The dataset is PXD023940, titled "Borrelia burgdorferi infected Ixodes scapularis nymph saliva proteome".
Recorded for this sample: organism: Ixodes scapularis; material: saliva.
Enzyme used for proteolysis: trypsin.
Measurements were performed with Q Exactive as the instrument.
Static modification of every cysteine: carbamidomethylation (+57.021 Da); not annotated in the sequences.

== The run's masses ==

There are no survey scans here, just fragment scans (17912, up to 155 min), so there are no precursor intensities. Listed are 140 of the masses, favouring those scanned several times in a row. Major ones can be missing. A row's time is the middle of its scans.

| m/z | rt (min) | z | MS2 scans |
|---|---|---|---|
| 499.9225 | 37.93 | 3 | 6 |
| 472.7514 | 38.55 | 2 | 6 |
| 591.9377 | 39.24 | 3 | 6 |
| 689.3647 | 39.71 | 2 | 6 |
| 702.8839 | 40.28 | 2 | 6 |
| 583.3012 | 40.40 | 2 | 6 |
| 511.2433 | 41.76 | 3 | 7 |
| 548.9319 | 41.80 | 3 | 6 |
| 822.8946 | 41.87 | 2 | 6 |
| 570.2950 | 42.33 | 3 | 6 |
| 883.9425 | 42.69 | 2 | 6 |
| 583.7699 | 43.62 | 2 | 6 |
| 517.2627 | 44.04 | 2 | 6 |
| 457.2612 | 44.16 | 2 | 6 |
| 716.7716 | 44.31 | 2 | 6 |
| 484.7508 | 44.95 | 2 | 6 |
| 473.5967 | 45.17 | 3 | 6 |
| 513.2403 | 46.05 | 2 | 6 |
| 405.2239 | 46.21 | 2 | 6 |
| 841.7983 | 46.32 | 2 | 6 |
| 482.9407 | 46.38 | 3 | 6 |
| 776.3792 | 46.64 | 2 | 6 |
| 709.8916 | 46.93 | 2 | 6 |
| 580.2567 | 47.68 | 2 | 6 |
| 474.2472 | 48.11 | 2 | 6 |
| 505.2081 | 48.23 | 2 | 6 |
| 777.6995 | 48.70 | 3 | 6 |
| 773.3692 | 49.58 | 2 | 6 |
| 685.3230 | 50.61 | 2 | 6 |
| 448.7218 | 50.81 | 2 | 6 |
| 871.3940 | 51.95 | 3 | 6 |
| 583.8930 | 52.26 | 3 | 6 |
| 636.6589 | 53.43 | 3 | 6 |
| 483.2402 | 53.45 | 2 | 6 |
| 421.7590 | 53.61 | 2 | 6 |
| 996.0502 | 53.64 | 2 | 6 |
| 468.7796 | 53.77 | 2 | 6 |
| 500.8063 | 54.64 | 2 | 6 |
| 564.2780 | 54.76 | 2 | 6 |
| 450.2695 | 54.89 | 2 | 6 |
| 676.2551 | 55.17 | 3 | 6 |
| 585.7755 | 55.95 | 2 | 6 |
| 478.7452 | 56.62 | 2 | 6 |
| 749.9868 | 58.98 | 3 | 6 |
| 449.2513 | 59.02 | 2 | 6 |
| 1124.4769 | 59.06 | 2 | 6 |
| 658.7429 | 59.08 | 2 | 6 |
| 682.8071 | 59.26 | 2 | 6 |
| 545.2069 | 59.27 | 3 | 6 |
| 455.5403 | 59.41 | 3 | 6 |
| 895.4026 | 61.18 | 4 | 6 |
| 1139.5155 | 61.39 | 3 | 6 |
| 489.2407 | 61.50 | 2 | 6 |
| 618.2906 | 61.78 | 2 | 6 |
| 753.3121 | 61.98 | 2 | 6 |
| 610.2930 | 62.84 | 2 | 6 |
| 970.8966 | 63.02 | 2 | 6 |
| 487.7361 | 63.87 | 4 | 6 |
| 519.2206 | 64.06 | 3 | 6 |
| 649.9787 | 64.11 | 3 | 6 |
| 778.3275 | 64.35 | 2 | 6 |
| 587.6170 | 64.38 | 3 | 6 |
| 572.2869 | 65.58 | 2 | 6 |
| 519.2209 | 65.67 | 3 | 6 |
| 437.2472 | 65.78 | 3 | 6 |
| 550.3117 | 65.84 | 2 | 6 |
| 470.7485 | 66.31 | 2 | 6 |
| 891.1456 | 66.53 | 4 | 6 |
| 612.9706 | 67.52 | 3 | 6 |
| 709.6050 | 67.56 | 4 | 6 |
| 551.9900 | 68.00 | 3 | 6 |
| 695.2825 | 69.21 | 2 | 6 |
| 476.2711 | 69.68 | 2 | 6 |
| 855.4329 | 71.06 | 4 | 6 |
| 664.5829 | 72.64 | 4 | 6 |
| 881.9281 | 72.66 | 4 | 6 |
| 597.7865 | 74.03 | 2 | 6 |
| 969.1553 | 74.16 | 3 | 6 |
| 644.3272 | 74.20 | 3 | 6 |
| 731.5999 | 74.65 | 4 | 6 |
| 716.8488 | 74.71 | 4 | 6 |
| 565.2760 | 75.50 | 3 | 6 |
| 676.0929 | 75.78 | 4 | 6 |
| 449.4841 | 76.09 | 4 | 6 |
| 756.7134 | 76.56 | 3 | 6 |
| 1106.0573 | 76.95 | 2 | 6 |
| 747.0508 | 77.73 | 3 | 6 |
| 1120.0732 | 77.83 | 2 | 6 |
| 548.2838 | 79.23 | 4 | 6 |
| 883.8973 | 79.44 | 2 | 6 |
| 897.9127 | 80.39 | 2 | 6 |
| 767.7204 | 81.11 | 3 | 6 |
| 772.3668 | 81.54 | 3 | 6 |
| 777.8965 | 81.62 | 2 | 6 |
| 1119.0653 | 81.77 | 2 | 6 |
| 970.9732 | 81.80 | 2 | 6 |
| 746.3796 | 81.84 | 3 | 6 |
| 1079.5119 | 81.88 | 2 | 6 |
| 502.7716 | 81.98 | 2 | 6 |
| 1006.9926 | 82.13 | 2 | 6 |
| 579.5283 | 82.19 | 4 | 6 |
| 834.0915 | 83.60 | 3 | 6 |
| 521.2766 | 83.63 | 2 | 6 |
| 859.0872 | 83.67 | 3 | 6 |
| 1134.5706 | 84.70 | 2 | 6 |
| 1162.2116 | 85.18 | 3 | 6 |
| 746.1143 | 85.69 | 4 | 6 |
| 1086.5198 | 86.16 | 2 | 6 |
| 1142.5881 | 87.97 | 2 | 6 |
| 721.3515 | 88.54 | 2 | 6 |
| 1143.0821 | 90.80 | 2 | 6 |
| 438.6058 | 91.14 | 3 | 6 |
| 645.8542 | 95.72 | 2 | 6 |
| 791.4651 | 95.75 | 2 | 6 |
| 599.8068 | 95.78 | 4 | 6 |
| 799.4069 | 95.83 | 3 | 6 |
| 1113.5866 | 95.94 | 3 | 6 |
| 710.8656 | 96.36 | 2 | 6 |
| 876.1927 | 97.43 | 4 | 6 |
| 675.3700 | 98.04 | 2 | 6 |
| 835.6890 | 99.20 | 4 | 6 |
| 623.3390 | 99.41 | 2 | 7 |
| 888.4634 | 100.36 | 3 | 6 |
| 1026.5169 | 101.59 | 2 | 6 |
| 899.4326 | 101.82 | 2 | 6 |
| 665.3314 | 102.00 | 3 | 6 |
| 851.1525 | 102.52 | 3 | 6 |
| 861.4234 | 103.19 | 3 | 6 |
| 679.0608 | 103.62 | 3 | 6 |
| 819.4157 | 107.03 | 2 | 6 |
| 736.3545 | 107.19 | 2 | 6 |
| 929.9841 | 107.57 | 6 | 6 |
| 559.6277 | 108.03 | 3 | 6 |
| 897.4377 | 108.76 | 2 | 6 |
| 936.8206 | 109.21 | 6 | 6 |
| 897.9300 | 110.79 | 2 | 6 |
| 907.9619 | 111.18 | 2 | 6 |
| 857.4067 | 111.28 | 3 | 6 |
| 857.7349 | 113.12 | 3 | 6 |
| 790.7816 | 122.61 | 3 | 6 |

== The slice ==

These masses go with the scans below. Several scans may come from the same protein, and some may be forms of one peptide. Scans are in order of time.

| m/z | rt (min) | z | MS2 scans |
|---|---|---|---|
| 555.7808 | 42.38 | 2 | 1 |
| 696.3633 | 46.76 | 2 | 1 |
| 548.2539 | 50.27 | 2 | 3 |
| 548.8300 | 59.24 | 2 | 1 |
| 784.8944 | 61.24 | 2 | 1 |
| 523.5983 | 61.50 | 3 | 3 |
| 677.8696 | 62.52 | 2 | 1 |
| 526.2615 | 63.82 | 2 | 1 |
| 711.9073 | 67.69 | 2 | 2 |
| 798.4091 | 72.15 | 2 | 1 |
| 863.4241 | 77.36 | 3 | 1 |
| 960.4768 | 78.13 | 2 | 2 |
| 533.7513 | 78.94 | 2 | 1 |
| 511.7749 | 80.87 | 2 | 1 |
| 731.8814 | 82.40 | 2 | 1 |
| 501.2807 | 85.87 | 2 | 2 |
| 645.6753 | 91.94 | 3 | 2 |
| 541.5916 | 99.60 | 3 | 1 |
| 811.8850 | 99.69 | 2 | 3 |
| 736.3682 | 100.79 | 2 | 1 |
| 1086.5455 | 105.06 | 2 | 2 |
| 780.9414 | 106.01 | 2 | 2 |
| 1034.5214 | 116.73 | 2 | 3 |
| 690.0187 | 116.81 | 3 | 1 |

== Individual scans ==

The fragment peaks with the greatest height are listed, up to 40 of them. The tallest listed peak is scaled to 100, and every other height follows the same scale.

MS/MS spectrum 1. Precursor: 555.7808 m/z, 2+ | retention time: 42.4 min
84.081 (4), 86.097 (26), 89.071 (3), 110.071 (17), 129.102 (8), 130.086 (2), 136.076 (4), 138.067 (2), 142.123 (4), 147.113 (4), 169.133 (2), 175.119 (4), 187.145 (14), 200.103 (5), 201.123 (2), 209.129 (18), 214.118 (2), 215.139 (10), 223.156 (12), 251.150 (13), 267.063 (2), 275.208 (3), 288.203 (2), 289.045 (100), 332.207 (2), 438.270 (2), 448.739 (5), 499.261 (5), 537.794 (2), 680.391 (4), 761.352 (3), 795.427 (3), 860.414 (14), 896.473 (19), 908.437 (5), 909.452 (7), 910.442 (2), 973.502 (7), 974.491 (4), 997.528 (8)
Marked peaks: 175.119 is y1 +R, 288.203 is y2 +L, 860.414 is y7, 973.502 is y8 +L, 251.150 is b2 +HL, 332.207 is b3-H2O, 223.156 is a2, 86.097 is immonium L/I, 110.071 is immonium H
Proposed sequence: HLVDDNELR
Certainty: high
From: Superoxide dismutase [Cu-Zn] (A0A4D5RUK4)

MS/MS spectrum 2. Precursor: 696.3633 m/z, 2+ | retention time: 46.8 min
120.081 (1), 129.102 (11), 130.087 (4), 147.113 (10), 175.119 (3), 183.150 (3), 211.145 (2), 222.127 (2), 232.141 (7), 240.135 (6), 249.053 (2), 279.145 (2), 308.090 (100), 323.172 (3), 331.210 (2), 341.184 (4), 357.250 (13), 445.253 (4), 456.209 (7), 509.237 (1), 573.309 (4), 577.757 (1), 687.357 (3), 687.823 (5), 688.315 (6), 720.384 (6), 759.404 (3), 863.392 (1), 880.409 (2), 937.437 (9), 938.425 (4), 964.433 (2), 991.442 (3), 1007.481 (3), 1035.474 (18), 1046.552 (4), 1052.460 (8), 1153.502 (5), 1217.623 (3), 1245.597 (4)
Marked peaks: 147.113 is y1 +K, 357.250 is y3 +PI, 863.392 is b7, 964.433 is b8 +T, 1035.474 is b9 +A, 1245.597 is b11 +PI, 129.102 is y1-H2O, 130.087 is y1-NH3, 509.237 is b9-H2O++, 1007.481 is a9, 1217.623 is a11, 687.357 is prec-H2O++, 120.081 is immonium F
Proposed sequence: EAFRETETAPIK
Certainty: medium
From: Putative vitellogenin-2 (A0A4D5RIF2), if the peptide is right

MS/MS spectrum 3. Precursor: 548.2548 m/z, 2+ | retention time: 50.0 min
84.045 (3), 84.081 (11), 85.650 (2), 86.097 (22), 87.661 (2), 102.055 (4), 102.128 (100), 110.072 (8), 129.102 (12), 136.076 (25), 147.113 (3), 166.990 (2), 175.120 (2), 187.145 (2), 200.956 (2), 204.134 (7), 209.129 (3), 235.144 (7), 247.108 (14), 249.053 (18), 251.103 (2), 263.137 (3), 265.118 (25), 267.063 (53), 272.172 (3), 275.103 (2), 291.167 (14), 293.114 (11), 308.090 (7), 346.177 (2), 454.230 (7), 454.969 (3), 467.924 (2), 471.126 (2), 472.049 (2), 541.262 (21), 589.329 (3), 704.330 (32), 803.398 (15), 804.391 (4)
Marked peaks: 147.113 is y1 +K, 204.134 is y2 +G, 291.167 is y3 +S, 454.230 is y4 +Y, 541.262 is y5 +S, 704.330 is y6 +Y, 803.398 is y7 +V, 293.114 is b2 +EY, 129.102 is y1-H2O, 275.103 is b2-H2O, 102.055 is a1, 265.118 is a2, 84.045 is immonium E-H2O, 84.081 is immonium K-NH3, 136.076 is immonium Y
Proposed sequence: EYVYSYSGK
Certainty: high
From: Putative vitellogenin-2 (A0A4D5RIF2)

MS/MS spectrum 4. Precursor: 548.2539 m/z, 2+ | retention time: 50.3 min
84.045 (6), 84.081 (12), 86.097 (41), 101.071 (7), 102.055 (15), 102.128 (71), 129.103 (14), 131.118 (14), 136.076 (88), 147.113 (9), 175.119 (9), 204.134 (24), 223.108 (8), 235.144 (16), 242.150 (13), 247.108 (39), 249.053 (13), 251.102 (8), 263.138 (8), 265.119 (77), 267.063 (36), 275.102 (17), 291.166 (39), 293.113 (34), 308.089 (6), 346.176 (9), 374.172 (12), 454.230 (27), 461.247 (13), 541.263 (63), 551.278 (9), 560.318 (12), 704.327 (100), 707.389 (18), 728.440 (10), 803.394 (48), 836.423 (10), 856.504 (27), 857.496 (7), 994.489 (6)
Same precursor as scan 3 and at about the same time. Recurring here: scan 3's b2, y1, y2, y3, y4, y5, y6 and y7.
Marked peaks: 147.113 is y1 +K, 204.134 is y2 +G, 291.166 is y3 +S, 454.230 is y4 +Y, 541.263 is y5 +S, 704.327 is y6 +Y, 803.394 is y7 +V, 293.113 is b2 +EY, 129.103 is y1-H2O, 275.102 is b2-H2O, 374.172 is b3-H2O, 102.055 is a1, 265.119 is a2, 223.108 is internal YS-CO, 235.144 is internal YV-CO, 251.102 is internal YS, 263.138 is internal YV, 84.045 is immonium E-H2O, 84.081 is immonium K-NH3, 136.076 is immonium Y
Proposed sequence: EYVYSYSGK
Certainty: high
From: Putative vitellogenin-2 (A0A4D5RIF2)

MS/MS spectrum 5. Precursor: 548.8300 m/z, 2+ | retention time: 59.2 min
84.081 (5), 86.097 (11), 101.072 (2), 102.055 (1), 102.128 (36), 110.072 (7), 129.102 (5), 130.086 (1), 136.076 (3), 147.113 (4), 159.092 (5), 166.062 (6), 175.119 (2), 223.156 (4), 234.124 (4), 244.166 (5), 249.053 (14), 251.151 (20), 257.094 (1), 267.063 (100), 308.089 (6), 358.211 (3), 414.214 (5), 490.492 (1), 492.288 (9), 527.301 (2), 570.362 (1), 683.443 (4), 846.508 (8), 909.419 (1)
Marked peaks: 147.113 is y1 +K, 244.166 is y2 +P, 358.211 is y3 +N, 570.362 is y5 +IV, 683.443 is y6 +L, 846.508 is y7 +Y, 492.288 is y8++ +H, 251.151 is b2 +LH, 414.214 is b3 +Y, 527.301 is b4 +L, 129.102 is y1-H2O, 130.086 is y1-NH3, 223.156 is a2, 84.081 is immonium K-NH3, 86.097 is immonium L/I, 110.072 is immonium H, 136.076 is immonium Y
Proposed sequence: LHYLIVNPK
Certainty: high
From: Putative vitellogenin-2 (A0A4D5RIF2)

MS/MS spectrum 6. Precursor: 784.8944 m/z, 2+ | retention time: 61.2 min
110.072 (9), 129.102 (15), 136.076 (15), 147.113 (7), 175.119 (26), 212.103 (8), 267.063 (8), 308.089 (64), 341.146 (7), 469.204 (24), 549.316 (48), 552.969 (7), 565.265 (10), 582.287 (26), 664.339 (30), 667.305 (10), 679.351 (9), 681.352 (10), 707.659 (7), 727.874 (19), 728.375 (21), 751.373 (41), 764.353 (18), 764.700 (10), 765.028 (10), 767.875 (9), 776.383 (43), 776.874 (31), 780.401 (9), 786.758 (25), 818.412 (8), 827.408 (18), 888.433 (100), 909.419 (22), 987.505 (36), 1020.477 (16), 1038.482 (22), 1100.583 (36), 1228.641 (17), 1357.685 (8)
Marked peaks: 175.119 is y1 +R, 549.316 is y5, 664.339 is y6 +N[+0.9840], 751.373 is y7 +S, 888.433 is y8 +H, 987.505 is y9 +V, 1100.583 is y10 +L, 1228.641 is y11 +Q, 1357.685 is y12 +E, 679.351 is y12++, 727.874 is y13++ +P, 212.103 is b2 +NP, 341.146 is b3 +E, 469.204 is b4 +Q, 582.287 is b5 +L, 681.352 is b6 +V, 818.412 is b7 +H, 1020.477 is b9 +SN[+0.9840], 565.265 is b5-NH3, 776.383 is prec-NH3++, 110.072 is immonium H, 728.375 is y13++ 13C
Proposed sequence: NPEQLVHSN[+0.9840]GVAFR
Certainty: high
From: Putative vitellogenin-2 (A0A4D5RIF2)

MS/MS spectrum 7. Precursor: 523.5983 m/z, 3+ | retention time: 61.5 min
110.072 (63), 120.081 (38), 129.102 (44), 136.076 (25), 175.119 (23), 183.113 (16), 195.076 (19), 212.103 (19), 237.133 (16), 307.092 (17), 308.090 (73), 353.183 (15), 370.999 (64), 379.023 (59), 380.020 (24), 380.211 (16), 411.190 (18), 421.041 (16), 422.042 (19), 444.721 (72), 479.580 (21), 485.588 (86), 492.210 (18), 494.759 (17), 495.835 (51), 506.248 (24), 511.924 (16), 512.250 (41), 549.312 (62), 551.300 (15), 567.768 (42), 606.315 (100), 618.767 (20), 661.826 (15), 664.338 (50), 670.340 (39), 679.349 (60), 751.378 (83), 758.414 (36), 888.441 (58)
Same neutral mass as scan 6, in a different charge state and at about the same time. Recurring here: scan 6's b2, y1, y5, y6, y7, y8 and y12++.
Marked peaks: 175.119 is y1 +R, 549.312 is y5, 664.338 is y6 +N[+0.9840], 751.378 is y7 +S, 888.441 is y8 +H, 444.721 is y8++, 679.349 is y12++, 485.588 is y13+++ +P, 212.103 is b2 +NP, 606.315 is y11-NH3++, 670.340 is y12-H2O++, 195.076 is b2-NH3, 237.133 is internal VH, 110.072 is immonium H, 120.081 is immonium F
Proposed sequence: NPEQLVHSN[+0.9840]GVAFR
Certainty: fairly high
From: Putative vitellogenin-2 (A0A4D5RIF2)

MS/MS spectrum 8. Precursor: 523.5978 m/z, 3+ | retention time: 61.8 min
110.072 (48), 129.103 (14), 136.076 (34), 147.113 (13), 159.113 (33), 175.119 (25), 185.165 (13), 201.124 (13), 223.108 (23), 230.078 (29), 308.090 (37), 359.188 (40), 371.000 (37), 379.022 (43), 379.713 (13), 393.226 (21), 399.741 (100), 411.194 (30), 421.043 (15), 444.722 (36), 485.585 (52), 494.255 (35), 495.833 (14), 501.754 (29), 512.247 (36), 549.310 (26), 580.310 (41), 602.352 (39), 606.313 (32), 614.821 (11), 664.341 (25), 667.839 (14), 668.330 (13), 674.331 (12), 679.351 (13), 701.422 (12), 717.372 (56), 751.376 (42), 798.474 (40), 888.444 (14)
Same precursor as scan 7 and at about the same time. Recurring here: scan 7's y1, y5, y6, y7, y8, y8++, y12++ and y13+++.
Marked peaks: 175.119 is y1 +R, 393.226 is y3 +AF, 549.310 is y5 +GV, 664.341 is y6 +N[+0.9840], 751.376 is y7 +S, 888.444 is y8 +H, 444.722 is y8++, 494.255 is y9++ +V, 614.821 is y11++ +QL, 679.351 is y12++ +E, 485.585 is y13+++ +P, 606.313 is y11-NH3++, 110.072 is immonium H
Proposed sequence: NPEQLVHSN[+0.9840]GVAFR
Certainty: high
From: Putative vitellogenin-2 (A0A4D5RIF2)

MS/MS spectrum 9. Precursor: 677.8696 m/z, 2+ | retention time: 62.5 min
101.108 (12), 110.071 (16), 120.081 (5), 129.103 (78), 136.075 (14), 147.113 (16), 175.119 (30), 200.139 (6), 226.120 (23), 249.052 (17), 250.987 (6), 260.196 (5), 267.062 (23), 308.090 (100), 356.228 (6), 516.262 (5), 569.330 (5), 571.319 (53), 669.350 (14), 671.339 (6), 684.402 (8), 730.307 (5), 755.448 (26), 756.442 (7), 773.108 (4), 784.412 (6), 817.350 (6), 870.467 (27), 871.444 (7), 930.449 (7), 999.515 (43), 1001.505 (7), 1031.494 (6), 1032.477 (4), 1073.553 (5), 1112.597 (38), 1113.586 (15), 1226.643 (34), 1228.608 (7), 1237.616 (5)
Marked peaks: 175.119 is y1 +R, 571.319 is y5, 684.402 is y6 +L, 755.448 is y7 +A, 870.467 is y8 +D, 999.515 is y9 +E, 1112.597 is y10 +I, 1226.643 is y11 +N, 356.228 is b3 +KNI, 671.339 is b6 +EDA, 784.412 is b7 +L, 226.120 is b2-NH3, 101.108 is a1, 669.350 is prec-NH3++
Proposed sequence: KNIEDALPIADR
Certainty: high
From: Putative vitellogenin-2 (A0A4D5RIF2)

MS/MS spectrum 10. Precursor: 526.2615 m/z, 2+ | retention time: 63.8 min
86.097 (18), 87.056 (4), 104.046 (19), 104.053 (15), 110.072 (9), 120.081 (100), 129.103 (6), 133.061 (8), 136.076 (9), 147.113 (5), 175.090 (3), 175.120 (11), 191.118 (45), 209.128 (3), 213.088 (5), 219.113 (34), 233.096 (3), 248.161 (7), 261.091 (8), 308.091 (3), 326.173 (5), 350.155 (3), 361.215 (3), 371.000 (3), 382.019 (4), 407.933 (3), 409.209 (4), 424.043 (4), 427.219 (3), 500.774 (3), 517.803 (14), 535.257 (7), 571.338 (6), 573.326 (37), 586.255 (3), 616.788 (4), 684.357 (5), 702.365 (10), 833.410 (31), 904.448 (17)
Marked peaks: 147.113 is y1 +K, 248.161 is y2 +T, 573.326 is y5 +PDI, 702.365 is y6 +E, 833.410 is y7 +M, 904.448 is y8 +A, 219.113 is b2 +FA, 350.155 is b3 +M, 129.103 is y1-H2O, 684.357 is y6-H2O, 191.118 is a2, 213.088 is internal PD, 233.096 is internal ME-CO, 261.091 is internal ME, 326.173 is internal PDI, 427.219 is internal PDIT, 86.097 is immonium L/I, 104.053 is immonium M, 120.081 is immonium F
Proposed sequence: FAMEPDITK
Certainty: high
From: Putative vitellogenin-2 (A0A4D5RIF2)

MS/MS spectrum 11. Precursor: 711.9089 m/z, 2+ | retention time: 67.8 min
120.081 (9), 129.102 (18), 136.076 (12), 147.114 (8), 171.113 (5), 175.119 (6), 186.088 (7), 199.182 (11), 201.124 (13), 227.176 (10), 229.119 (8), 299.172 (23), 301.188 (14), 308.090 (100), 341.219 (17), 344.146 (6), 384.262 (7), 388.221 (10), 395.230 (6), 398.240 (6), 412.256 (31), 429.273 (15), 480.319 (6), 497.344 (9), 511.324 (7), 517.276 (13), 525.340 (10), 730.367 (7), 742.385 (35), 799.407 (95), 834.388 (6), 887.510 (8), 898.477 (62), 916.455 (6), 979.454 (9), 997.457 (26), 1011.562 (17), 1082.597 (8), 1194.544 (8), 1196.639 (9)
Marked peaks: 175.119 is y1 +R, 517.276 is y5, 742.385 is y7 +PQ, 799.407 is y8 +G, 898.477 is y9 +V, 1011.562 is y10 +L, 1082.597 is y11 +A, 1196.639 is y12 +N, 227.176 is b2 +LL, 341.219 is b3 +N, 412.256 is b4 +A, 525.340 is b5 +L, 395.230 is b4-NH3, 199.182 is a2, 384.262 is a4, 497.344 is a5, 186.088 is internal NA, 299.172 is internal LNA, 398.240 is internal NALV
Proposed sequence: LLNALVGPQPGSTR
Certainty: high
From: Putative vitellogenin-2 (A0A4D5RIF2)

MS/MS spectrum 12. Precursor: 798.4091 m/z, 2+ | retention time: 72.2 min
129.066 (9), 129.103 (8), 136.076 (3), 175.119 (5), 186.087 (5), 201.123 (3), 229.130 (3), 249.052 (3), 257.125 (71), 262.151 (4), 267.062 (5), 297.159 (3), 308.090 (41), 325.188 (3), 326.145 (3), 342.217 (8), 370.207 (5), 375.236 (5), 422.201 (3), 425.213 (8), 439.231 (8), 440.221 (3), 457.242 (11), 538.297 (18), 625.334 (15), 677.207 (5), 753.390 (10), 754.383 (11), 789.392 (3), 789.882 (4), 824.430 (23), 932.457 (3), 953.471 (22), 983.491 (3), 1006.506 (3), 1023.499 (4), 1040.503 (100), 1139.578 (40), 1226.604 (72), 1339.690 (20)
Marked peaks: 175.119 is y1 +R, 262.151 is y2 +S, 375.236 is y3 +L, 538.297 is y4 +Y, 625.334 is y5 +S, 753.390 is y6 +Q, 824.430 is y7 +A, 953.471 is y8 +E, 1040.503 is y9 +S, 1139.578 is y10 +V, 1226.604 is y11 +S, 1339.690 is y12 +L, 129.066 is b2 +AG, 257.125 is b3 +Q, 370.207 is b4 +L, 457.242 is b5 +S, 439.231 is b5-H2O, 229.130 is a3, 342.217 is a4, 186.087 is internal GQ, 201.123 is internal LS, 136.076 is immonium Y
Proposed sequence: AGQLSVSEAQSYLSR
Certainty: high
From: Putative vitellogenin-2 (A0A4D5RIF2)

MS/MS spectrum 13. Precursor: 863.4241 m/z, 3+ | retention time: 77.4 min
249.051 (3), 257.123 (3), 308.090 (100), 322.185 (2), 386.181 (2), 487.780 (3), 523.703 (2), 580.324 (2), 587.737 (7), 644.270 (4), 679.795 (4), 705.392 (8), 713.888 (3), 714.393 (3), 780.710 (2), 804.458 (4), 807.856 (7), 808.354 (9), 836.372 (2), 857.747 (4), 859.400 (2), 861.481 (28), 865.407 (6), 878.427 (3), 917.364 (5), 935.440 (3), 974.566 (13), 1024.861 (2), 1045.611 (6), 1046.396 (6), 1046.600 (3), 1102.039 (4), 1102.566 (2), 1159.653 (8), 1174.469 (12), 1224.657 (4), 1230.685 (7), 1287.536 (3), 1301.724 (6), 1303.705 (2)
Marked peaks: 705.392 is y6, 804.458 is y7 +V, 861.481 is y8 +G, 974.566 is y9 +I, 487.780 is y9++, 1045.611 is y10 +A, 1159.653 is y11 +N, 580.324 is y11++, 1230.685 is y12 +A, 1301.724 is y13 +A, 1102.039 is y21++, 386.181 is b3 +FTH, 917.364 is b8, 1046.396 is b9 +E, 523.703 is b9++, 1174.469 is b10 +Q, 587.737 is b10++, 1287.536 is b11 +I, 644.270 is b11++, 679.795 is b12++ +A, 807.856 is b15++ +ANA, 857.747 is prec-NH3+++, 257.123 is internal AAN, 808.354 is b15++ 13C
Proposed sequence: FTHTDEDAEQIAANAIGVTSDVKR
Certainty: high
From: Putative vitellogenin-2 (A0A4D5RIF2)

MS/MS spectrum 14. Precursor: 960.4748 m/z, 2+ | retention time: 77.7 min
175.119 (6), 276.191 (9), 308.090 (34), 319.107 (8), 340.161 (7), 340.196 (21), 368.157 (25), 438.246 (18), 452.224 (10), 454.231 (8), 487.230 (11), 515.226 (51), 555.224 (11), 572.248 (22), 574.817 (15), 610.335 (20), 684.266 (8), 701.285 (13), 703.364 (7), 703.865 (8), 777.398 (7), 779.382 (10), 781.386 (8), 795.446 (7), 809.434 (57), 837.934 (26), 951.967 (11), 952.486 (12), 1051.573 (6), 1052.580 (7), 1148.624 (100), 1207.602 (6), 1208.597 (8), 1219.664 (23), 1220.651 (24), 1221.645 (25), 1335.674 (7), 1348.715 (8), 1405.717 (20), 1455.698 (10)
Marked peaks: 175.119 is y1 +R, 452.224 is y3 +NY, 809.434 is y6 +PFL, 1051.573 is y9 +GGK, 1148.624 is y10 +P, 574.817 is y10++, 1219.664 is y11 +A, 610.335 is y11++, 1348.715 is y12 +E, 1405.717 is y13 +G, 703.364 is y13++, 368.157 is b4, 515.226 is b5 +F, 572.248 is b6 +G, 701.285 is b7 +E, 555.224 is b6-NH3, 684.266 is b7-NH3, 340.161 is a4, 487.230 is a5, 951.967 is prec-NH3++, 340.196 is internal PGGK, 703.865 is y13++ 13C, 1052.580 is y9 13C
Proposed sequence: [-17.0265]-QAANFGEAPGGKPFLNYR
Certainty: high
From: Putative vitellogenin-2 (A0A4D5RIF2)

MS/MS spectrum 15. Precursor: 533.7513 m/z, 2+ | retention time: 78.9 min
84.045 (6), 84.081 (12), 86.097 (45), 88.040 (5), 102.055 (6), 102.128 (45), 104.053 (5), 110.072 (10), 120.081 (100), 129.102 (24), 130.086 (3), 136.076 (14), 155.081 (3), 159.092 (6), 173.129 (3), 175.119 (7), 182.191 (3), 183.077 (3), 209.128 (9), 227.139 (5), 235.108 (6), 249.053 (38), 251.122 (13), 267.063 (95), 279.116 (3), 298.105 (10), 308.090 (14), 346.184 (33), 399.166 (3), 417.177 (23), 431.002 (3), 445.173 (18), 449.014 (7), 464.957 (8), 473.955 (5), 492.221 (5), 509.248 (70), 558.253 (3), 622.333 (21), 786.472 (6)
Marked peaks: 175.119 is y1 +R, 346.184 is y3 +GN, 509.248 is y4 +Y, 622.333 is y5 +L, 183.077 is b2 +[-17.0265]-QA, 298.105 is b3 +D, 445.173 is b4 +F, 558.253 is b5 +L, 492.221 is y4-NH3, 84.045 is a1, 155.081 is a2, 417.177 is a4, 86.097 is immonium L/I, 88.040 is immonium D, 120.081 is immonium F, 136.076 is immonium Y
Proposed sequence: [-17.0265]-QADFLYGNR
Certainty: high
From: Putative vitellogenin-2 (A0A4D5RIF2)

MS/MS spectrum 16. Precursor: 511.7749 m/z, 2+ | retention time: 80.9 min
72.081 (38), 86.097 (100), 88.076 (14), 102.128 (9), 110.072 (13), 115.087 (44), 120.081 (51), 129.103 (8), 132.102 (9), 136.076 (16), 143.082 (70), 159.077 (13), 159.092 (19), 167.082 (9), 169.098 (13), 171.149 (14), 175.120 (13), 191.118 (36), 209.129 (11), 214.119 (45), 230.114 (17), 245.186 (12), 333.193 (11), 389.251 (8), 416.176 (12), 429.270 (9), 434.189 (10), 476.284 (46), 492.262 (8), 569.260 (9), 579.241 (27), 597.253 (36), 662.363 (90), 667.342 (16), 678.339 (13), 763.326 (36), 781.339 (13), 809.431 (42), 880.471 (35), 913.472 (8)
Marked peaks: 175.120 is y1 +R, 389.251 is y3 +LT, 476.284 is y4 +S, 662.363 is y5 +W, 809.431 is y6 +F, 880.471 is y7 +A, 143.082 is b2 +AA, 214.119 is b3 +A, 115.087 is a2, 86.097 is immonium L/I, 120.081 is immonium F, 159.092 is immonium W
Proposed sequence: AAAFWSLTR
Certainty: high
From: Putative vitellogenin-2 (A0A4D5RIF2)

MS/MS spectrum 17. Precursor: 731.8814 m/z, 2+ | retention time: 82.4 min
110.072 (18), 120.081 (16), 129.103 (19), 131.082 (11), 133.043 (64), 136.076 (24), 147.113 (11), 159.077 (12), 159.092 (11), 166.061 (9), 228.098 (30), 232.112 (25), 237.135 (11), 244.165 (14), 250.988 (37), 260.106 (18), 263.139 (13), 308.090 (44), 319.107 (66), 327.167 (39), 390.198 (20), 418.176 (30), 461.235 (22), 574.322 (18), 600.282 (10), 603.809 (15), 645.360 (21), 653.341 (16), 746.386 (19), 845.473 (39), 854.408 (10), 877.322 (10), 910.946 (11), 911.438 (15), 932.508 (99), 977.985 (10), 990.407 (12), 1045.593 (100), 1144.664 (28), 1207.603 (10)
Marked peaks: 147.113 is y1 +K, 390.198 is y4 +GGE, 461.235 is y5 +A, 574.322 is y6 +L, 645.360 is y7 +A, 845.473 is y9 +LS, 932.508 is y10 +S, 1045.593 is y11 +L, 1144.664 is y12 +V, 159.077 is b2 +SA, 319.107 is b3 +C, 418.176 is b4 +V, 129.103 is y1-H2O, 600.282 is b6-H2O, 131.082 is a2, 232.112 is internal CV-CO, 260.106 is internal CV, 133.043 is immonium C(cam)
Proposed sequence: SACVLSLSALAGGEK
Certainty: high
From: Putative vitellogenin-2 (A0A4D5RIF2)

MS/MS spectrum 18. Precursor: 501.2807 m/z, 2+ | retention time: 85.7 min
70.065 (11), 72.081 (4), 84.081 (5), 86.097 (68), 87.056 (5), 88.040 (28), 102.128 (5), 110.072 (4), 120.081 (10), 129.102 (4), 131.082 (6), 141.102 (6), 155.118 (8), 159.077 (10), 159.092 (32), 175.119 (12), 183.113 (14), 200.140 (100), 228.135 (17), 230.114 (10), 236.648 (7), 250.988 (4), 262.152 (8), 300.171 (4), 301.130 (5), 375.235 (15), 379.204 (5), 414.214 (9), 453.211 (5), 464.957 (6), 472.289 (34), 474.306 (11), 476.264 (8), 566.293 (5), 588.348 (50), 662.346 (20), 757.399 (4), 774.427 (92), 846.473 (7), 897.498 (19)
Marked peaks: 175.119 is y1 +R, 262.152 is y2 +S, 375.235 is y3 +L, 474.306 is y4 +V, 588.348 is y5 +N, 774.427 is y6 +W, 228.135 is b2 +NL, 414.214 is b3 +W, 757.399 is y6-NH3, 379.204 is y6-NH3++, 87.056 is a1, 200.140 is a2, 300.171 is internal LW, 301.130 is internal WN, 72.081 is immonium V, 86.097 is immonium L/I, 159.092 is immonium W
Proposed sequence: NLWNVLSR
Certainty: high
From: Putative vitellogenin-2 (A0A4D5RIF2)

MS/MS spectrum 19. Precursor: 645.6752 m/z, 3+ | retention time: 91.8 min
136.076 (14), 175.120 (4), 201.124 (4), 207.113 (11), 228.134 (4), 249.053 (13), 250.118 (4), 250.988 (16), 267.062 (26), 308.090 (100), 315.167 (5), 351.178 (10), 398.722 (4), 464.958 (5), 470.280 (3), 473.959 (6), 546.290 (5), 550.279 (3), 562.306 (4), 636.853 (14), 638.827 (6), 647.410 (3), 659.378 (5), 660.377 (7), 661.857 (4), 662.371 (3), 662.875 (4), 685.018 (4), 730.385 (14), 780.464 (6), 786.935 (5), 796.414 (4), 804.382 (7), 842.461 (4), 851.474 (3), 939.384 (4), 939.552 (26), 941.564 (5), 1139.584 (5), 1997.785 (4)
Marked peaks: 175.120 is y1 +R, 546.290 is y4 +LEE, 659.378 is y5 +L, 398.722 is y6++ +H, 661.857 is y11++, 730.385 is y12++ +H, 786.935 is y13++ +I, 1139.584 is b10, 638.827 is b11++ +H, 207.113 is a2
Proposed sequence: SFQIHVDQALHLLEER
Certainty: fairly high
From: Putative vitellogenin-2 (A0A4D5RIF2)

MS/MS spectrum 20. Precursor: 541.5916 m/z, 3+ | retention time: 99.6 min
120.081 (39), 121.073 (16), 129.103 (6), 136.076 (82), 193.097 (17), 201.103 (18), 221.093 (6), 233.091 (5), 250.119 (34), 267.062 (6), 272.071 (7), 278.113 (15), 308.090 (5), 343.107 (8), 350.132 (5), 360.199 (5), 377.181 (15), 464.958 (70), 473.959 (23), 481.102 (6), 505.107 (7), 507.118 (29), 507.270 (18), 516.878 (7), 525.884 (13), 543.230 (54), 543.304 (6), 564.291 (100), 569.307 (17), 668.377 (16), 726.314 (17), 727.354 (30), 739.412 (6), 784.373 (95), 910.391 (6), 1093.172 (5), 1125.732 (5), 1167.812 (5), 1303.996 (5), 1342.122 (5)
Marked peaks: 360.199 is y3 +NAR, 507.270 is y4 +F, 564.291 is y5 +G, 727.354 is y6 +Y, 784.373 is y7 +G, 278.113 is b2 +NY, 377.181 is b3 +V, 726.314 is b6 +SDF, 250.119 is a2, 193.097 is internal GY-CO, 221.093 is internal GY, 350.132 is internal SDF, 120.081 is immonium F, 136.076 is immonium Y
Proposed sequence: NYVSDFLGYGFNAR
Certainty: high
From: Putative vitellogenin-2 (A0A4D5RIF2)

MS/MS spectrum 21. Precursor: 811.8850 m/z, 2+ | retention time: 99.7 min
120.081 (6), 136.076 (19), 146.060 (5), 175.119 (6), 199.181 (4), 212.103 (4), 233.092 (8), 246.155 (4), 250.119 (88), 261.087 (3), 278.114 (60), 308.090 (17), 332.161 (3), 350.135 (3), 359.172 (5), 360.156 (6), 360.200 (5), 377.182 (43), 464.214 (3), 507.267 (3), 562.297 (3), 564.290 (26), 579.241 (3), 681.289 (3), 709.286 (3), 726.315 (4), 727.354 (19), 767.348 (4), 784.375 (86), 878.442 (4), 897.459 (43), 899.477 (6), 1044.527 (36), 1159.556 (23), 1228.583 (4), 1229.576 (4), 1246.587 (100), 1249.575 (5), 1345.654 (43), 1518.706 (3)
The same neutral mass as scan 20, at another charge and at about the same time. Shared peaks include that scan's b2, b3, b6, y3, y4, y5, y6 and y7.
Marked peaks: 175.119 is y1 +R, 246.155 is y2 +A, 360.200 is y3 +N, 507.267 is y4 +F, 564.290 is y5 +G, 727.354 is y6 +Y, 784.375 is y7 +G, 897.459 is y8 +L, 1044.527 is y9 +F, 1159.556 is y10 +D, 1246.587 is y11 +S, 1345.654 is y12 +V, 278.114 is b2 +NY, 377.182 is b3 +V, 464.214 is b4 +S, 579.241 is b5 +D, 726.315 is b6 +F, 767.348 is y7-NH3, 1228.583 is y11-H2O, 261.087 is b2-NH3, 359.172 is b3-H2O, 360.156 is b3-NH3, 709.286 is b6-NH3, 250.119 is a2, 350.135 is internal SDF, 120.081 is immonium F, 136.076 is immonium Y, 1229.576 is y11-H2O 13C
Proposed sequence: NYVSDFLGYGFNAR
Certainty: high
From: Putative vitellogenin-2 (A0A4D5RIF2)

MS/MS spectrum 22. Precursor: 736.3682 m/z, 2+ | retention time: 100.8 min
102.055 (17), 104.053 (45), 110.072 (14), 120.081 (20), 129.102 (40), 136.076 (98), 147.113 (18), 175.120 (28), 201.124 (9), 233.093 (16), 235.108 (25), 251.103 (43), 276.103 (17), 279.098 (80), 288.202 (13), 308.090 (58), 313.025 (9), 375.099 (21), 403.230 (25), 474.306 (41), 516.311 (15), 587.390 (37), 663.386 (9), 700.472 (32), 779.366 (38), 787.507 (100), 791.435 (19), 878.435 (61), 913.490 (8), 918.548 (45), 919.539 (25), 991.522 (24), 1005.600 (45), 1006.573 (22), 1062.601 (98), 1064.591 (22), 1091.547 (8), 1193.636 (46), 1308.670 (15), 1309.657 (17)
Marked peaks: 175.120 is y1 +R, 288.202 is y2 +I, 474.306 is y4 +SV, 587.390 is y5 +L, 700.472 is y6 +L, 787.507 is y7 +S, 918.548 is y8 +M, 1062.601 is y10 +GS, 1193.636 is y11 +M, 1308.670 is y12 +D, 279.098 is b2 +YD, 251.103 is a2, 201.124 is internal SL, 276.103 is internal MGS, 104.053 is immonium M, 136.076 is immonium Y
Proposed sequence: YDMGSMSLLSVIR
Certainty: high
From: Putative vitellogenin-2 (A0A4D5RIF2)

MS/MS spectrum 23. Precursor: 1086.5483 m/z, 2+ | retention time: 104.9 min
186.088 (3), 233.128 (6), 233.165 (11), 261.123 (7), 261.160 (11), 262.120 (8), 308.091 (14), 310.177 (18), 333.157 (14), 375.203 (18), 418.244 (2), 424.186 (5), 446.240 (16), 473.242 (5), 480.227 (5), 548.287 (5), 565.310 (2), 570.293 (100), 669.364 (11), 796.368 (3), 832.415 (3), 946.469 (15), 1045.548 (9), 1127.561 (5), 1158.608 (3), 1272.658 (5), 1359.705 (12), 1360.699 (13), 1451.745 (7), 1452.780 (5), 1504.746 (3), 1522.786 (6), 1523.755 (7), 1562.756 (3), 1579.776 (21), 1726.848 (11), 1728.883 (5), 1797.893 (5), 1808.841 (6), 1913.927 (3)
Marked peaks: 310.177 is y2 +YK, 473.242 is y3 +Y, 570.293 is y4 +P, 669.364 is y5 +V, 832.415 is y6 +Y, 946.469 is y7 +N, 1045.548 is y8 +V, 1158.608 is y9 +L, 1272.658 is y10 +N, 1359.705 is y11 +S, 1522.786 is y12 +Y, 1579.776 is y13 +G, 1726.848 is y14 +F, 1797.893 is y15 +A, 261.160 is b2 +IF, 375.203 is b3 +N, 446.240 is b4 +A, 1127.561 is b10, 1504.746 is y12-H2O, 1562.756 is y13-NH3, 796.368 is b7-NH3, 233.165 is a2, 418.244 is a4, 186.088 is internal NA, 233.128 is internal PY-CO, 261.123 is internal PY, 262.120 is internal FN, 333.157 is internal FNA, 424.186 is internal PYY, 480.227 is internal FNAF, 1360.699 is y11 13C
Proposed sequence: IFNAFGYSNLVNYVPYYK
Certainty: high
From: Putative vitellogenin-2 (A0A4D5RIF2)

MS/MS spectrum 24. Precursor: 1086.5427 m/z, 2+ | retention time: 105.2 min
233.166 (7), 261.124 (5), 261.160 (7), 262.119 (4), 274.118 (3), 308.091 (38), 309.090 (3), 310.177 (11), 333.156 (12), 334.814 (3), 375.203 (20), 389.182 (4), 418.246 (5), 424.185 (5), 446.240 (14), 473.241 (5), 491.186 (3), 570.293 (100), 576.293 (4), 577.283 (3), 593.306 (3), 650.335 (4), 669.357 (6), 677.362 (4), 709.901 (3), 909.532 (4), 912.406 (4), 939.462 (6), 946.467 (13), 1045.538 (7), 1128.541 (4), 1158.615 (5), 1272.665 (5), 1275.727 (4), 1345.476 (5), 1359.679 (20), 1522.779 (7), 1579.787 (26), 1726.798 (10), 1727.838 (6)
Same precursor as scan 23 and at about the same time. Shared peaks include scan 23's y3, y4, y5, y7, y8, y9, y10 and y13.
Marked peaks: 310.177 is y2 +YK, 473.241 is y3 +Y, 570.293 is y4 +P, 669.357 is y5 +V, 946.467 is y7 +NY, 1045.538 is y8 +V, 1158.615 is y9 +L, 1272.665 is y10 +N, 1579.787 is y13 +GYS, 261.160 is b2 +IF, 375.203 is b3 +N, 446.240 is b4 +A, 593.306 is b5 +F, 650.335 is b6 +G, 233.166 is a2, 418.246 is a4, 261.124 is internal PY, 262.119 is internal FN, 333.156 is internal FNA, 424.185 is internal PYY
Proposed sequence: IFNAFGYSNLVNYVPYYK
Certainty: high
From: Putative vitellogenin-2 (A0A4D5RIF2)

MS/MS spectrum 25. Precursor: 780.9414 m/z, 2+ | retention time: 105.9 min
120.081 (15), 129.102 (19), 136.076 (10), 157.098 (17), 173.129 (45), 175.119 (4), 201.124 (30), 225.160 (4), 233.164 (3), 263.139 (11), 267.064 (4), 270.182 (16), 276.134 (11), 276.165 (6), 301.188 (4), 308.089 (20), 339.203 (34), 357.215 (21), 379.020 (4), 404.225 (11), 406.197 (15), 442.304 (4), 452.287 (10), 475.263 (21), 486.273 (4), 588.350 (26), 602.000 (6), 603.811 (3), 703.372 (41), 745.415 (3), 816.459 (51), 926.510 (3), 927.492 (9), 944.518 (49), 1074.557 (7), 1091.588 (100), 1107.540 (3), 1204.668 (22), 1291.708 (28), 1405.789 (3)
Marked peaks: 175.119 is y1 +R, 276.165 is y2 +T, 404.225 is y3 +Q, 475.263 is y4 +A, 588.350 is y5 +L, 703.372 is y6 +D, 816.459 is y7 +L, 944.518 is y8 +Q, 1091.588 is y9 +F, 1204.668 is y10 +L, 1291.708 is y11 +S, 157.098 is b2 +GV, 270.182 is b3 +L, 357.215 is b4 +S, 926.510 is y8-H2O, 927.492 is y8-NH3, 1074.557 is y9-NH3, 339.203 is b4-H2O, 452.287 is b5-H2O, 129.102 is a2, 173.129 is internal LS-CO, 201.124 is internal LS, 276.134 is internal FQ, 120.081 is immonium F
Proposed sequence: GVLSLFQLDLAQTR
Certainty: high
From: Putative vitellogenin-2 (A0A4D5RIF2)

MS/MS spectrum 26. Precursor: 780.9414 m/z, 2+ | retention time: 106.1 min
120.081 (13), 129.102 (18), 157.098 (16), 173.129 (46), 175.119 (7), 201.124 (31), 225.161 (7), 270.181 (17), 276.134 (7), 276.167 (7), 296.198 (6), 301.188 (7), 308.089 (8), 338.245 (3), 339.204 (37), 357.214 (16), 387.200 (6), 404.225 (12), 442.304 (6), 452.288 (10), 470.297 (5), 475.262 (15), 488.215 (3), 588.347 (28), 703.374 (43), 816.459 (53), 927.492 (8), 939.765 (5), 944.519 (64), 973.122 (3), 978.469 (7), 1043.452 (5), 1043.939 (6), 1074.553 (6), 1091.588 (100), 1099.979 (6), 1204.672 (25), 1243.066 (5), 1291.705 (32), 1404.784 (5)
The same precursor as scan 25 and at about the same time. Recurring here: that scan's y4, y5, y6, y7, y8, y9, y10 and y11.
Marked peaks: 175.119 is y1 +R, 276.167 is y2 +T, 404.225 is y3 +Q, 475.262 is y4 +A, 588.347 is y5 +L, 703.374 is y6 +D, 816.459 is y7 +L, 944.519 is y8 +Q, 1091.588 is y9 +F, 1204.672 is y10 +L, 1291.705 is y11 +S, 1404.784 is y12 +L, 157.098 is b2 +GV, 270.181 is b3 +L, 357.214 is b4 +S, 470.297 is b5 +L, 387.200 is y3-NH3, 927.492 is y8-NH3, 1074.553 is y9-NH3, 339.204 is b4-H2O, 452.288 is b5-H2O, 129.102 is a2, 442.304 is a5, 173.129 is internal LS-CO, 201.124 is internal LS, 276.134 is internal FQ, 120.081 is immonium F
Proposed sequence: GVLSLFQLDLAQTR
Certainty: high
From: Putative vitellogenin-2 (A0A4D5RIF2)

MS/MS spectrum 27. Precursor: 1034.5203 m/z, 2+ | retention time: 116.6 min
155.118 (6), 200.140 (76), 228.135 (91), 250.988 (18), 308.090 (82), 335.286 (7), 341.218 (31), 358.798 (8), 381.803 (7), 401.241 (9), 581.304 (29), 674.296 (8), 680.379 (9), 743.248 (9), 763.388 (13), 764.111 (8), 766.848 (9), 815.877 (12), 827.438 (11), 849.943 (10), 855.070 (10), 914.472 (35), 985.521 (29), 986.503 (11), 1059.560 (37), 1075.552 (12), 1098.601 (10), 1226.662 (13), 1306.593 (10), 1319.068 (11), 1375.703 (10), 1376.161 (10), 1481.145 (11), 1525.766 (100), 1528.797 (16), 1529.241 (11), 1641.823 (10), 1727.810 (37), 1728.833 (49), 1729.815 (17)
Marked peaks: 581.304 is y5, 680.379 is y6 +V, 827.438 is y7 +F, 914.472 is y8 +S, 985.521 is y9 +A, 1098.601 is y10 +L, 1226.662 is y11 +Q, 1525.766 is y14 +PSD, 763.388 is y14++, 1727.810 is y16 +SD, 228.135 is b2 +NI, 341.218 is b3 +I, 1728.833 is b17-H2O, 1729.815 is b17-NH3, 200.140 is a2
Proposed sequence: NIISDPSDQLASFVTSAFR
Certainty: high
From: Putative vitellogenin-2 (A0A4D5RIF2)

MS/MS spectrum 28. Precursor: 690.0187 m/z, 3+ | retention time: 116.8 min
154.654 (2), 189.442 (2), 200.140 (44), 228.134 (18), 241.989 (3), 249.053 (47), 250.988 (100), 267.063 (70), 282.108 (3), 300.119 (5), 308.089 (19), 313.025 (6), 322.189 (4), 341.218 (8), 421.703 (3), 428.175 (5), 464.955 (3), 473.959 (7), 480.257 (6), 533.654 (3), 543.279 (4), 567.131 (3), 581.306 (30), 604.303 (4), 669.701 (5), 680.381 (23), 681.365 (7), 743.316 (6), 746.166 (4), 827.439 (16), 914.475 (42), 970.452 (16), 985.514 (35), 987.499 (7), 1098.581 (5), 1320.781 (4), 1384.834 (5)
Same neutral mass as scan 27, in a different charge state and at about the same time. Shared peaks include that scan's b2, b3, y5, y6, y7, y8, y9 and y10.
Marked peaks: 322.189 is y2 +FR, 480.257 is y4 +SA, 581.306 is y5 +T, 680.381 is y6 +V, 827.439 is y7 +F, 914.475 is y8 +S, 985.514 is y9 +A, 1098.581 is y10 +L, 228.134 is b2 +NI, 341.218 is b3 +I, 543.279 is b5 +SD, 970.452 is b9, 200.140 is a2, 282.108 is internal SDP-H2O, 300.119 is internal SDP
Proposed sequence: NIISDPSDQLASFVTSAFR
Certainty: high
From: Putative vitellogenin-2 (A0A4D5RIF2)

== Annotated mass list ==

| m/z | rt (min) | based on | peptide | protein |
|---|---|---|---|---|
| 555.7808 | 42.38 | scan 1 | HLVDDNELR | Superoxide dismutase [Cu-Zn] (A0A4D5RUK4) |
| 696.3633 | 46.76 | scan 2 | EAFRETETAPIK (uncertain) | Putative vitellogenin-2 (A0A4D5RIF2), if the peptide is right |
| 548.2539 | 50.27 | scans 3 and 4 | EYVYSYSGK | Putative vitellogenin-2 (A0A4D5RIF2) |
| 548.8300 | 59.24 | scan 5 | LHYLIVNPK | Putative vitellogenin-2 (A0A4D5RIF2) |
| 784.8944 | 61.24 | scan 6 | NPEQLVHSN[+0.9840]GVAFR | Putative vitellogenin-2 (A0A4D5RIF2) |
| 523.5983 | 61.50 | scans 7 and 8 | NPEQLVHSN[+0.9840]GVAFR | Putative vitellogenin-2 (A0A4D5RIF2) |
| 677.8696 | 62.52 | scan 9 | KNIEDALPIADR | Putative vitellogenin-2 (A0A4D5RIF2) |
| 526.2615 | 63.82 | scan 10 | FAMEPDITK | Putative vitellogenin-2 (A0A4D5RIF2) |
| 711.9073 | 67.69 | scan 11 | LLNALVGPQPGSTR | Putative vitellogenin-2 (A0A4D5RIF2) |
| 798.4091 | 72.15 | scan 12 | AGQLSVSEAQSYLSR | Putative vitellogenin-2 (A0A4D5RIF2) |
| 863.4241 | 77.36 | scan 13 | FTHTDEDAEQIAANAIGVTSDVKR | Putative vitellogenin-2 (A0A4D5RIF2) |
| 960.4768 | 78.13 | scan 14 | [-17.0265]-QAANFGEAPGGKPFLNYR | Putative vitellogenin-2 (A0A4D5RIF2) |
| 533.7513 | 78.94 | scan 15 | [-17.0265]-QADFLYGNR | Putative vitellogenin-2 (A0A4D5RIF2) |
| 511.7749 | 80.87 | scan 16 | AAAFWSLTR | Putative vitellogenin-2 (A0A4D5RIF2) |
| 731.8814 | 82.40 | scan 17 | SACVLSLSALAGGEK | Putative vitellogenin-2 (A0A4D5RIF2) |
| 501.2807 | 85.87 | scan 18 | NLWNVLSR | Putative vitellogenin-2 (A0A4D5RIF2) |
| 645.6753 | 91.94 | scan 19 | SFQIHVDQALHLLEER | Putative vitellogenin-2 (A0A4D5RIF2) |
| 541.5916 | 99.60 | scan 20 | NYVSDFLGYGFNAR | Putative vitellogenin-2 (A0A4D5RIF2) |
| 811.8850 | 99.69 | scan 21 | NYVSDFLGYGFNAR | Putative vitellogenin-2 (A0A4D5RIF2) |
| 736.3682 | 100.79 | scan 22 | YDMGSMSLLSVIR | Putative vitellogenin-2 (A0A4D5RIF2) |
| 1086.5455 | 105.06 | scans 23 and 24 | IFNAFGYSNLVNYVPYYK | Putative vitellogenin-2 (A0A4D5RIF2) |
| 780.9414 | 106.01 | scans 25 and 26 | GVLSLFQLDLAQTR | Putative vitellogenin-2 (A0A4D5RIF2) |
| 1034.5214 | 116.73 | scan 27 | NIISDPSDQLASFVTSAFR | Putative vitellogenin-2 (A0A4D5RIF2) |
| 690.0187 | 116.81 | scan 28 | NIISDPSDQLASFVTSAFR | Putative vitellogenin-2 (A0A4D5RIF2) |

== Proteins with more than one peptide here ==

- Scans 3, 4, 5, 6, 7, 8, 9, 10, 11, 12, 13, 14, 15, 16, 17, 18, 19, 20, 21, 22, 23, 24, 25, 26, 27 and 28: 19 peptides of Putative vitellogenin-2 (A0A4D5RIF2). These scans cover residues 23-31, 36-49, 129-142, 251-266, 408-422, 455-469, 545-553, 603-621, 651-659, 672-684, 722-743, 756-767, 845-871, 980-993, 1018-1026, 1177-1200 and 1333-1350 of its 1537 residues. Scan 2 may belong here too.